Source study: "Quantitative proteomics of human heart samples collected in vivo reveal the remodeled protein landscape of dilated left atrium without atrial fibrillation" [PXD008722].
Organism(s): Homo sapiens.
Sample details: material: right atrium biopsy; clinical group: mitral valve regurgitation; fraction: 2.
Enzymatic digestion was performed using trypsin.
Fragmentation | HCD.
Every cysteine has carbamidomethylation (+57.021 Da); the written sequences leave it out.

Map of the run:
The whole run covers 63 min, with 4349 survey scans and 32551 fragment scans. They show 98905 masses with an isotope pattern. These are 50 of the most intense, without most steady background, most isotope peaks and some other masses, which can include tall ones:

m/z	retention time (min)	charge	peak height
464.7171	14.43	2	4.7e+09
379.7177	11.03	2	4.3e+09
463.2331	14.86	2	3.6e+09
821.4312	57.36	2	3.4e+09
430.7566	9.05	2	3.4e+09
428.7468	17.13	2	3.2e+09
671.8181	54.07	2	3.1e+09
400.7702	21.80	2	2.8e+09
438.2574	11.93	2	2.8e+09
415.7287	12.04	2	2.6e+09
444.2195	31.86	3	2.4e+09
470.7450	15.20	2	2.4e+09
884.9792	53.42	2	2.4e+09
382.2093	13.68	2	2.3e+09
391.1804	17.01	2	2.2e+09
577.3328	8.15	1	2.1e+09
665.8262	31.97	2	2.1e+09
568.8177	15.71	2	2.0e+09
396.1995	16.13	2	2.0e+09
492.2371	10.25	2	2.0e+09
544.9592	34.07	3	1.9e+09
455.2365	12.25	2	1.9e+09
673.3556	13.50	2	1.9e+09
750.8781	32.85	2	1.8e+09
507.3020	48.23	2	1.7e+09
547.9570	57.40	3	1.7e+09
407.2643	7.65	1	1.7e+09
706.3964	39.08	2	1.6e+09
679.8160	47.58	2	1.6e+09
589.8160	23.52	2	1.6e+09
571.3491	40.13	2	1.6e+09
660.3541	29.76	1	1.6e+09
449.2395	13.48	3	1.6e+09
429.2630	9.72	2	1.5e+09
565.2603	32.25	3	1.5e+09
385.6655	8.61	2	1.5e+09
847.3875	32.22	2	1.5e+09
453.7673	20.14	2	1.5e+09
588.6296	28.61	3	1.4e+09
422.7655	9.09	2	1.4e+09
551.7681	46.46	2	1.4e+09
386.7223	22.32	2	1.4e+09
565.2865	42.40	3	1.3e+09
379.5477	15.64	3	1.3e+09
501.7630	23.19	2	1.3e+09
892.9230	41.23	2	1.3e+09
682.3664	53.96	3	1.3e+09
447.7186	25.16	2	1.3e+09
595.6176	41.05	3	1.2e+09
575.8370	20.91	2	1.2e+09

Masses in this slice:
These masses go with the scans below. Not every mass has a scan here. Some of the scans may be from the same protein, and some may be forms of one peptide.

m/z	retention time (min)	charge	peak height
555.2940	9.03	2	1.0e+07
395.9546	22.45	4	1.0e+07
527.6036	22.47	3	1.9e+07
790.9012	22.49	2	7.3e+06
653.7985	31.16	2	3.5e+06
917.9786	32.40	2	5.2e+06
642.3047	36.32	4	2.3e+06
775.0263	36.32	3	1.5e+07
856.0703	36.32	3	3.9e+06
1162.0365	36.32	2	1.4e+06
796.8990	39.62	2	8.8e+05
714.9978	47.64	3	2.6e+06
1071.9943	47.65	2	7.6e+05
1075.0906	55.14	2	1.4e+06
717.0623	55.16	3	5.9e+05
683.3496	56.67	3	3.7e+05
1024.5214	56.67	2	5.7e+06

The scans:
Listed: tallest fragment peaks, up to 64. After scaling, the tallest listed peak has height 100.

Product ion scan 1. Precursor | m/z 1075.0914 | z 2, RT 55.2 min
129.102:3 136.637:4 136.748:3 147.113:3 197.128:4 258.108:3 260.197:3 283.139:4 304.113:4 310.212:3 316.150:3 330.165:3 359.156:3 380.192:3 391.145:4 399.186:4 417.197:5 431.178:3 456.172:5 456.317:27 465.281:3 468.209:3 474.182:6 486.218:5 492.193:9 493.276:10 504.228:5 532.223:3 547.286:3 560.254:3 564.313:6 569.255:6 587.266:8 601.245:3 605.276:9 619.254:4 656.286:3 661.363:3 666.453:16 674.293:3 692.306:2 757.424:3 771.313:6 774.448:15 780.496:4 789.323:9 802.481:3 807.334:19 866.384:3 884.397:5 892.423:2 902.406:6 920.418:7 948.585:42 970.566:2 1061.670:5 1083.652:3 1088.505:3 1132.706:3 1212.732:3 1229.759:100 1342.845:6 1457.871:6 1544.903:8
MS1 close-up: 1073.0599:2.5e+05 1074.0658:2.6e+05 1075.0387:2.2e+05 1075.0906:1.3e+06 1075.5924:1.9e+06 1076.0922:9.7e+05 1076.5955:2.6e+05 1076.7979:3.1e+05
What it could be:
* TSSTDLSDIPALPANPIPVIK: 99%
Protein: Poly(A) polymerase alpha (PAPOLA, P51003)
Matched peaks: 1229.759 y12 | 948.585 y9 | 456.317 y4 | 807.334 b8 | 666.453 y6 | 493.276 int PANPI | 605.276 b6 | 789.323 b8-H2O | 492.193 b5 | 1544.903 y15 | 587.266 b6-H2O | 920.418 b9 | 1342.845 y13 | 474.182 b5-H2O | 902.406 b9-H2O | 564.313 int PALPAN | 1457.871 y14 | 417.197 int STDL | 1061.670 y10 | 283.139 int PAN | 304.113 int STD | 391.145 int SSTD | 197.128 int PV | 780.496 y7 | 260.197 y2 | 316.150 int DLS | 1132.706 y11 | 258.108 b3-H2O | 1088.505 b11 | 1212.732 y12-NH3 | 359.156 b4-H2O | 310.212 int IPV | 330.165 int TDL | 129.102 y1-H2O | 431.178 int DLSD | 147.113 y1 | 380.192 int PANP | 674.293 b7-H2O | 892.423 a9 | 692.306 b7

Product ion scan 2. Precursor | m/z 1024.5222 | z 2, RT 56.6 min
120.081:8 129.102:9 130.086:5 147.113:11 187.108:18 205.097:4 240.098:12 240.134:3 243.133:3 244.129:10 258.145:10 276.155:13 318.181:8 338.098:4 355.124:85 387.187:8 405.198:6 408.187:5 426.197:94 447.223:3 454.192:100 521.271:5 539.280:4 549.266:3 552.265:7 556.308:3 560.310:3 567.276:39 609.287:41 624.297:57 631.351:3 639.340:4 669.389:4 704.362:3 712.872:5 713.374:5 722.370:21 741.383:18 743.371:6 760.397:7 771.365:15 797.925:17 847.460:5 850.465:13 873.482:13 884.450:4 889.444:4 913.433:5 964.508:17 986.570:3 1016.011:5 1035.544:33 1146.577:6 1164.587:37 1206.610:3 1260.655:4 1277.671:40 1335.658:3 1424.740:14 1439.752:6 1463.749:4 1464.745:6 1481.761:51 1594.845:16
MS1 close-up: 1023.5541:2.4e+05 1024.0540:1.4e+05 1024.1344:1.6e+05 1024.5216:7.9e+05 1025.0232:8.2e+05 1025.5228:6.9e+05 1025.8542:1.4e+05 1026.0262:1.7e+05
What it could be:
* [-17.0265]-QQDVLGFLEANKIGFEEK: 99%
Protein: Adapter SH3BGRL (SH3BGRL, O75368)
Matched peaks: 454.192 b4 | 426.197 a4 | 355.124 b3 | 624.297 b6 | 1481.761 y13 | 609.287 y5 | 1277.671 y11 | 567.276 b5 | 1164.587 y10 | 1035.544 y9 | 722.370 y6 | 741.383 y13++ | 964.508 y8 | 797.925 y14++ | 1594.845 y14 | 771.365 b7 | 1424.740 y12 | 850.465 y7 | 276.155 y2 | 240.098 b2 | 147.113 y1 | 258.145 y2-H2O | 129.102 y1-H2O | 318.181 int LGF | 387.187 y3-H2O | 120.081 immonium F | 552.265 y4 | 405.198 y3 | 1464.745 y13-NH3 | 1146.577 y10-H2O | 1439.752 b13 | 743.371 a7 | 713.374 y12++ 13C | 1016.011 prec-NH3++ | 847.460 y15++ | 712.872 y12++ | 130.086 y1-NH3 | 639.340 y11++ | 205.097 int GF | 1463.749 y13-H2O | 884.450 b8 | 1260.655 y11-NH3 | 539.280 a5 | 338.098 b3-NH3 | 447.223 int GFLE | 704.362 y6-H2O | 549.266 b5-H2O | 243.133 int LE

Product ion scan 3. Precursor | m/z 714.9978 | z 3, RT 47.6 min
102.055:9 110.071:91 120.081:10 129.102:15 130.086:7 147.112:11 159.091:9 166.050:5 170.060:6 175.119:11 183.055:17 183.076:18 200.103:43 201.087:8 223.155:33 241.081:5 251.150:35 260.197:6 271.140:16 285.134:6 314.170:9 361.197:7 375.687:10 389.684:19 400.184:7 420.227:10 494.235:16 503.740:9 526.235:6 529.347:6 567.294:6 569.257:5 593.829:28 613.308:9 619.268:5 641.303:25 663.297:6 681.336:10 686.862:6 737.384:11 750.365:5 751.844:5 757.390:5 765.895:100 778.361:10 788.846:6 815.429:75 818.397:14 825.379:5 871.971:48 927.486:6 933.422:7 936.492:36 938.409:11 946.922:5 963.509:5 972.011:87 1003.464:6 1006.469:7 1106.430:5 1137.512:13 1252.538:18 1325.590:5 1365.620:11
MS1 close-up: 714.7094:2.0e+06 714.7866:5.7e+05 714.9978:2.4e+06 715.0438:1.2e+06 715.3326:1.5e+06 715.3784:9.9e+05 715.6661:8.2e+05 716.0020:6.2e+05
What it could be:
* HLQDFHLN[+0.9840]GFDHNFCLK: 99%
Protein: Galactose mutarotase (GALM, Q96C23)
Matched peaks: 110.071 immonium H | 251.150 b2 | 223.155 a2 | 641.303 b5 | 389.684 b6++ | 1252.538 y10 | 494.235 b4 | 129.102 y1-H2O | 818.397 y6 | 1137.512 y9 | 938.409 y15-NH3++ | 147.112 y1 | 1365.620 y11 | 778.361 b6 | 120.081 immonium F | 681.336 y5 | 420.227 y3 | 503.740 b8++ | 613.308 a5 | 361.197 b3-H2O | 1006.469 b8 | 933.422 y7 | 130.086 y1-NH3 | 285.134 int FH | 567.294 y4 | 260.197 y2 | 788.846 b13++ | 1003.464 y16++ | 663.297 b11++ | 1325.590 b11 | 825.379 y13++ | 946.922 y15++ | 569.257 y9++ | 751.844 y12++ | 750.365 a6

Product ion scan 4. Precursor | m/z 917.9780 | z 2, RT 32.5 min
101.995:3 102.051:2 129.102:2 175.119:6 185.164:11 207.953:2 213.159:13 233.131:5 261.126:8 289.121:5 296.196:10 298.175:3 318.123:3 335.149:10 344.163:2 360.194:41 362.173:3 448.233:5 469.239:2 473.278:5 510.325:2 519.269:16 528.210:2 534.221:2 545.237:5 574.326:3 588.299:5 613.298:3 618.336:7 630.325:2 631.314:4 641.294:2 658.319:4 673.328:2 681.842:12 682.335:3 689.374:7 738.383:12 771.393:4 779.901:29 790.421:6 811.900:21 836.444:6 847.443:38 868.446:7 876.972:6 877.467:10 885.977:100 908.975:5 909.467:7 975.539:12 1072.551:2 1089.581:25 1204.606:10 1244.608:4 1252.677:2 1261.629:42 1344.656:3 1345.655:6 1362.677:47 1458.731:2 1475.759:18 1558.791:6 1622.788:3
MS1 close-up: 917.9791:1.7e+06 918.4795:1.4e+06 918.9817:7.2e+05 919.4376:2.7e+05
What it could be:
* VIM[+15.9949]ITGDNKGTAVAICR: 99%
Protein: Sarcoplasmic/endoplasmic reticulum calcium ATPase 2 (ATP2A2, P16615)
Matched peaks: 885.977 prec-CH4SO++ | 1362.677 y13 | 1261.629 y12 | 360.194 b3 | 847.443 y8 | 779.901 y15-CH4SO++ | 1089.581 y10 | 811.900 y15++ | 1475.759 y14 | 519.269 y4 | 213.159 b2 | 681.842 y13++ | 738.383 y14++ | 975.539 y9 | 185.164 a2 | 1204.606 y11 | 296.196 b3-CH4SO | 335.149 y2 | 261.126 int IM[+15.9949] | 689.374 y6 | 868.446 y16++ | 909.467 prec-NH3++ | 618.336 y5 | 1558.791 y15-CH4SO | 175.119 y1 | 836.444 y16-CH4SO++ | 790.421 y7 | 1345.655 y13-NH3 | 473.278 b4 | 233.131 int IM[+15.9949]-CO | 908.975 prec-H2O++ | 448.233 y3 | 1244.608 y12-NH3 | 631.314 y12++ | 362.173 int M[+15.9949]IT | 1622.788 y15 | 318.123 y2-NH3 | 1344.656 y13-H2O | 574.326 b5 | 1072.551 y10-NH3 | 510.325 b5-CH4SO | 673.328 y13-NH3++ | 344.163 int M[+15.9949]IT-H2O | 1458.731 y14-NH3

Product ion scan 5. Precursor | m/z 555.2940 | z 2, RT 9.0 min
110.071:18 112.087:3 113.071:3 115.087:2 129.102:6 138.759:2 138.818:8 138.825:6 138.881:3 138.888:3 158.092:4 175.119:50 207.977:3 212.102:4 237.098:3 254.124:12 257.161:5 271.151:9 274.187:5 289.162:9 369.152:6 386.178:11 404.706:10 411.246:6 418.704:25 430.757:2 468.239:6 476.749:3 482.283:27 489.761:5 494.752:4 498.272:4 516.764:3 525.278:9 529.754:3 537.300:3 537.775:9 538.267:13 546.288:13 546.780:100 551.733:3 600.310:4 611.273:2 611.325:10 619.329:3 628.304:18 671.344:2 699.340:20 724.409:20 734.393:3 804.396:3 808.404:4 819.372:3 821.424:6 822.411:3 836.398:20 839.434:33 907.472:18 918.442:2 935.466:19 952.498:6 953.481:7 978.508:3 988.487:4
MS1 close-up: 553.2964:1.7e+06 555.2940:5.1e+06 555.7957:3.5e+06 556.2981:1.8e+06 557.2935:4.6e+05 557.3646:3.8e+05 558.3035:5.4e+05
What it could be:
* NRDLEAHVR: 99%
Protein: Myotonin-protein kinase (DMPK, Q09013)
Matched peaks: 546.780 prec-NH3++ | 175.119 y1 | 839.434 y7 | 482.283 y4 | 418.704 b7++ | 699.340 b6 | 836.398 b7 | 724.409 y6 | 935.466 b8 | 628.304 b5 | 907.472 a8 | 110.071 immonium H | 546.288 prec-H2O++ | 254.124 b2-NH3 | 386.178 b3 | 611.325 y5 | 271.151 b2 | 821.424 y7-H2O | 411.246 y3 | 369.152 b3-NH3 | 468.239 b8++ | 257.161 y2-NH3 | 274.187 y2 | 489.761 y8-NH3++ | 498.272 y8++ | 808.404 a7 | 600.310 a5 | 158.092 y1-NH3 | 822.411 y7-NH3 | 819.372 b7-NH3 | 112.087 immonium R-NH3 | 978.508 y8-NH3 | 918.442 b8-NH3 | 671.344 a6 | 611.273 b5-NH3

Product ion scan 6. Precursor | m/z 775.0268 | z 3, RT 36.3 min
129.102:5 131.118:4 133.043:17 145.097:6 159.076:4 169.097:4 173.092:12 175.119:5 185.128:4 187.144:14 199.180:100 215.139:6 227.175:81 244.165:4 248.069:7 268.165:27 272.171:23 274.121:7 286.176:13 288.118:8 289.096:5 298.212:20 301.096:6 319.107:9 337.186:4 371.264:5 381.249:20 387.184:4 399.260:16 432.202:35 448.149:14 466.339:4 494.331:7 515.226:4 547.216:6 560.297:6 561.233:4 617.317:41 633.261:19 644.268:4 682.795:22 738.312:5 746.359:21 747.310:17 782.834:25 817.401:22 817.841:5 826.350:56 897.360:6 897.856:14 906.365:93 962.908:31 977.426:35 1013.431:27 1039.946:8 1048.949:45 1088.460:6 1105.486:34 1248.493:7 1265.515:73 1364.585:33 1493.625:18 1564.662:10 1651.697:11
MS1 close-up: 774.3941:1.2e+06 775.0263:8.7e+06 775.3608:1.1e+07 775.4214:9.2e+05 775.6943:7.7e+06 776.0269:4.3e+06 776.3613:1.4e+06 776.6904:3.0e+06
What it could be:
* LLATLCSAEVCQCAEGKCPR: 99%
Protein: Complement C4-B (C4B, P0C0L5) (or a close relative)
Matched peaks: 199.180 a2 | 906.365 y15++ | 227.175 b2 | 1265.515 y10 | 826.350 y14++ | 1048.949 y18++ | 617.317 y5 | 432.202 y3 | 977.426 y8 | 1105.486 y9 | 1364.585 y11 | 962.908 y16++ | 268.165 int LAT-H2O | 1013.431 y17++ | 782.834 y13++ | 272.171 y2 | 817.401 y7 | 682.795 y11++ | 746.359 y6 | 381.249 b4-H2O | 298.212 b3 | 633.261 y10++ | 1493.625 y12 | 747.310 y12++ | 133.043 immonium C(cam) | 399.260 b4 | 448.149 int CSAE | 187.144 int TL-CO | 897.856 y15-NH3++ | 286.176 int LAT | 173.092 int AT | 1651.697 y14 | 1564.662 y13 | 319.107 int CSA | 1039.946 y18-H2O++ | 288.118 int SAE | 248.069 int CS | 274.121 int LC | 494.331 b5-H2O | 1248.493 y10-NH3 | 301.096 int CSA-H2O | 215.139 int TL | 897.360 y15-H2O++ | 560.297 y4 | 1088.460 y9-NH3 | 145.097 int AT-CO | 175.119 y1 | 738.312 y12-H2O++ | 371.264 a4 | 289.096 int CQ | 817.841 y14-NH3++ | 185.128 int LA | 159.076 int SA | 387.184 int SAEV

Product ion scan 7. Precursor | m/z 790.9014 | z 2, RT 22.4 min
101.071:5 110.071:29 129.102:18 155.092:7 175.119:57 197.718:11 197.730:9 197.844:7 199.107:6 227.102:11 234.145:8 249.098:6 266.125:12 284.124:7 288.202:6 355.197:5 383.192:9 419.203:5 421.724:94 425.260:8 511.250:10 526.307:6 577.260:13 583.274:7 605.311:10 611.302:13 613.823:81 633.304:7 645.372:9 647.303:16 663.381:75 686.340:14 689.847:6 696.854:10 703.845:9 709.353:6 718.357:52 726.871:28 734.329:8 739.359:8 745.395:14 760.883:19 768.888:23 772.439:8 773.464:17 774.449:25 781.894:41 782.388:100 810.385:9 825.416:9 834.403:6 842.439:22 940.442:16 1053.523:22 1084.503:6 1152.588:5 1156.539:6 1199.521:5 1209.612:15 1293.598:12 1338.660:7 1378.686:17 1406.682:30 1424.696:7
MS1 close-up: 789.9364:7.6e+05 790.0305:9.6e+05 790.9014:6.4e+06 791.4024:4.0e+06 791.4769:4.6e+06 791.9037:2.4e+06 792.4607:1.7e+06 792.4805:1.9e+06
What it could be:
* GAPEGVIDRCTHIR: 99%
Protein: Sarcoplasmic/endoplasmic reticulum calcium ATPase 2 (ATP2A2, P16615)
Matched peaks: 782.388 prec-NH3++ | 613.823 y10++ | 175.119 y1 | 718.357 y12-NH3++ | 781.894 prec-H2O++ | 1406.682 b13 | 110.071 immonium H | 726.871 y12++ | 842.439 y6 | 1053.523 y8-NH3 | 1378.686 a13 | 940.442 y7-NH3 | 647.303 b12++ | 1209.612 y10-NH3 | 686.340 y5 | 611.302 int PEGVID | 1293.598 b12 | 227.102 int PE | 605.311 y10-NH3++ | 511.250 b6 | 825.416 y6-NH3 | 703.845 b13++ | 383.192 int PEGV | 425.260 y3 | 739.359 b8 | 1338.660 y11-NH3 | 284.124 int PEG | 526.307 y4 | 288.202 y2 | 1156.539 b11 | 199.107 int PE-CO | 101.071 a2 | 1152.588 y9-NH3

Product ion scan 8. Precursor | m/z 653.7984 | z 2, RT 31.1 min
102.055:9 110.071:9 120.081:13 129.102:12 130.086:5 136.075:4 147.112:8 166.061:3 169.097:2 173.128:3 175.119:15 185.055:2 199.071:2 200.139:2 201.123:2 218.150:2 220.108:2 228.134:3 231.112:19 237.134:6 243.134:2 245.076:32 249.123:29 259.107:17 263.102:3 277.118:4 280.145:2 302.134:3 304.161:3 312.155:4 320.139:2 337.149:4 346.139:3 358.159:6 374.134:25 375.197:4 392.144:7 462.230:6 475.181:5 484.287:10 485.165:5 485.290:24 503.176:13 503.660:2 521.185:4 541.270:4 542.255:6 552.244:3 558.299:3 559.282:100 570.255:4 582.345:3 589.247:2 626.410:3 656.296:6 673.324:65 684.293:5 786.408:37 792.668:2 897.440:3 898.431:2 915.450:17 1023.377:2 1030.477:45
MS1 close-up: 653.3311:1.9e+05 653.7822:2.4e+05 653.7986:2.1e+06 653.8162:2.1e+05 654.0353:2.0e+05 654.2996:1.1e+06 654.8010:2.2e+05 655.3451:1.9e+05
What it could be:
* EFDELNPSAQ[+0.9840]R: 99%
Protein: Sarcoplasmic/endoplasmic reticulum calcium ATPase 2 (ATP2A2, P16615)
Matched peaks: 559.282 y5 | 673.324 y6 | 1030.477 y9 | 786.408 y7 | 245.076 int DE | 249.123 a2 | 374.134 b3-H2O | 259.107 b2-H2O | 915.450 y8 | 175.119 y1 | 120.081 immonium F | 503.176 b4-H2O | 102.055 a1 | 392.144 b3 | 462.230 y4 | 656.296 y6-NH3 | 358.159 int DEL | 542.255 y5-NH3 | 521.185 b4 | 277.118 b2 | 541.270 y5-H2O | 375.197 y3 | 263.102 int FD | 897.440 y8-H2O | 304.161 y2 | 228.134 int LN | 243.134 int EL | 200.139 int LN-CO | 280.145 y5++ | 898.431 y8-NH3

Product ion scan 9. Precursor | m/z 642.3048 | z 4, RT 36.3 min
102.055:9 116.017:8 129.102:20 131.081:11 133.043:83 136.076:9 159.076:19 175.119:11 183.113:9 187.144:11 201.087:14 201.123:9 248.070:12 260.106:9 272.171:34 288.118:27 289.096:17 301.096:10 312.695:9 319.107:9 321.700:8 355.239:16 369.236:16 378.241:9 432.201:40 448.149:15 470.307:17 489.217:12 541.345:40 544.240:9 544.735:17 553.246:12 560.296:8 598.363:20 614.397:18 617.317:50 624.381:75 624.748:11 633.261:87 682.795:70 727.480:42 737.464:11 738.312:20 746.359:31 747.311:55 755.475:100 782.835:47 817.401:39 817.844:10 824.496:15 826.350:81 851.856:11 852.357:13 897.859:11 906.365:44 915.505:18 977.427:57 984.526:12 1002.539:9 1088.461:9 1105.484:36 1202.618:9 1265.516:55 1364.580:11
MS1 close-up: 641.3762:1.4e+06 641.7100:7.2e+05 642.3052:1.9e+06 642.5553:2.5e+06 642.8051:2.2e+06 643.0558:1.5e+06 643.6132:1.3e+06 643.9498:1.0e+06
Relative to scan 6, this peptide measures about 243.13 Da heavier. Shared peaks include scan 6's y10, y10++, y11, y11++, y12++, y13++, y14++ and y15++. Moved by the same mass: scan 6's b2 to 470.307 (b4 here), b3 to 541.345 (b5 here).
What it could be:
* SRLLATLCSAEVCQCAEGKCPR: 99%
Protein: Complement C4-B (C4B, P0C0L5) (or a close relative)
Matched peaks: 755.475 b7 | 633.261 y10++ | 133.043 immonium C(cam) | 826.350 y14++ | 624.381 b6-H2O | 682.795 y11++ | 977.427 y8 | 1265.516 y10 | 747.311 y12++ | 617.317 y5 | 782.835 y13++ | 906.365 y15++ | 727.480 a7 | 432.201 y3 | 541.345 b5 | 817.401 y7 | 1105.484 y9 | 272.171 y2 | 746.359 y6 | 288.118 int SAE | 738.312 y12-H2O++ | 159.076 int SA | 915.505 b8 | 470.307 b4 | 289.096 int CQ | 544.735 y9-NH3++ | 369.236 b7-H2O++ | 448.149 int CSAE | 201.087 int AE | 489.217 y8++ | 553.246 y9++ | 248.070 int CS | 984.526 b9-H2O | 131.081 int SA-CO | 1364.580 y11 | 897.859 y15-NH3++ | 624.748 y10-NH3++ | 737.464 b7-H2O | 175.119 y1 | 301.096 int CSA-H2O | 817.844 y14-NH3++ | 544.240 y9-H2O++ | 1002.539 b9 | 312.695 b6-H2O++ | 1088.461 y9-NH3 | 102.055 immonium E | 319.107 int CSA | 260.106 int VC | 1202.618 b11 | 378.241 b7++ | 321.700 b6++ | 560.296 y4

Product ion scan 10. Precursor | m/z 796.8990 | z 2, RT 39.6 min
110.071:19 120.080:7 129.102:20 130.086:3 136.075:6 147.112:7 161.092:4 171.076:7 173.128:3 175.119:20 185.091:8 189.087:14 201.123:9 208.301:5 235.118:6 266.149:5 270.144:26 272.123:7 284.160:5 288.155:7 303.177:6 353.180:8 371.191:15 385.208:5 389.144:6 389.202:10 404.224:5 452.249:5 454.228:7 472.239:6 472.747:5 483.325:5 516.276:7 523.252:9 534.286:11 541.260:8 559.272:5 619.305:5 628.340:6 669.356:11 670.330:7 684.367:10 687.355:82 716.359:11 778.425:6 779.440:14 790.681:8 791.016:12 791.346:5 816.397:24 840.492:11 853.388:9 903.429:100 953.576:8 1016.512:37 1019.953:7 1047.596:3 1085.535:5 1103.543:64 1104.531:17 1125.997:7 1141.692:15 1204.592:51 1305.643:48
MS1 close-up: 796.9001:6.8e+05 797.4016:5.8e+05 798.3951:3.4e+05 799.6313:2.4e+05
What it could be:
* TSVTTSISEPWTQR: 99%
Protein: A-kinase anchor protein 11 (AKAP11, Q9UKA4)
Matched peaks: 903.429 y7 | 687.355 y5 | 1103.543 y9 | 1204.592 y10 | 1305.643 y11 | 1016.512 y8 | 270.144 b3-H2O | 816.397 y6 | 175.119 y1 | 371.191 b4-H2O | 189.087 b2 | 389.202 b4 | 201.123 int VT | 288.155 b3 | 670.330 y5-NH3 | 171.076 b2-H2O | 303.177 y2 | 472.239 b5-H2O | 559.272 b6-H2O | 404.224 y3 | 1085.535 y9-H2O | 161.092 a2 | 173.128 int VT-CO

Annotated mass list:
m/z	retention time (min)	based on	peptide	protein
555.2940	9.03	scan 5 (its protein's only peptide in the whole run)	NRDLEAHVR	DMPK (rests on one peptide)
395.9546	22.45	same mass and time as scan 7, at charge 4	GAPEGVIDRCTHIR	ATP2A2
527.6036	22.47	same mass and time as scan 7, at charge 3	GAPEGVIDRCTHIR	ATP2A2
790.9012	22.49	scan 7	GAPEGVIDRCTHIR	ATP2A2
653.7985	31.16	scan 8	EFDELNPSAQ[+0.9840]R	ATP2A2
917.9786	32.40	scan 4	VIM[+15.9949]ITGDNKGTAVAICR	ATP2A2
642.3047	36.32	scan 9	SRLLATLCSAEVCQCAEGKCPR	C4B (or a close relative)
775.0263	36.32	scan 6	LLATLCSAEVCQCAEGKCPR	C4B (or a close relative)
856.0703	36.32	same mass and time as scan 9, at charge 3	SRLLATLCSAEVCQCAEGKCPR	C4B (or a close relative)
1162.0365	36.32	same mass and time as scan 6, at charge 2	LLATLCSAEVCQCAEGKCPR	C4B (or a close relative)
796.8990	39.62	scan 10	TSVTTSISEPWTQR	AKAP11
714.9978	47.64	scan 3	HLQDFHLN[+0.9840]GFDHNFCLK	GALM
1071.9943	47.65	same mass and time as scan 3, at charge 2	HLQDFHLN[+0.9840]GFDHNFCLK	GALM
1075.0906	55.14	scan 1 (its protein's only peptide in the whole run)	TSSTDLSDIPALPANPIPVIK	PAPOLA (rests on one peptide)
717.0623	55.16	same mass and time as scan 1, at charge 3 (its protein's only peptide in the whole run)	TSSTDLSDIPALPANPIPVIK	PAPOLA (rests on one peptide)
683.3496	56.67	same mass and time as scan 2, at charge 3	[-17.0265]-QQDVLGFLEANKIGFEEK	SH3BGRL
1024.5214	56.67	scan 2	[-17.0265]-QQDVLGFLEANKIGFEEK	SH3BGRL

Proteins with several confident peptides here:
- Scans 4, 7 and 8: 3 peptides of Sarcoplasmic/endoplasmic reticulum calcium ATPase 2 (ATP2A2, P16615). These scans cover residues 515-528, 620-636 and 656-666 of its 1042 residues.
- Scans 6 and 9: 2 peptides of Complement C4-B (C4B, P0C0L5). These scans cover residues 1576-1597 of its 1744 residues. Each could also come from a close relative.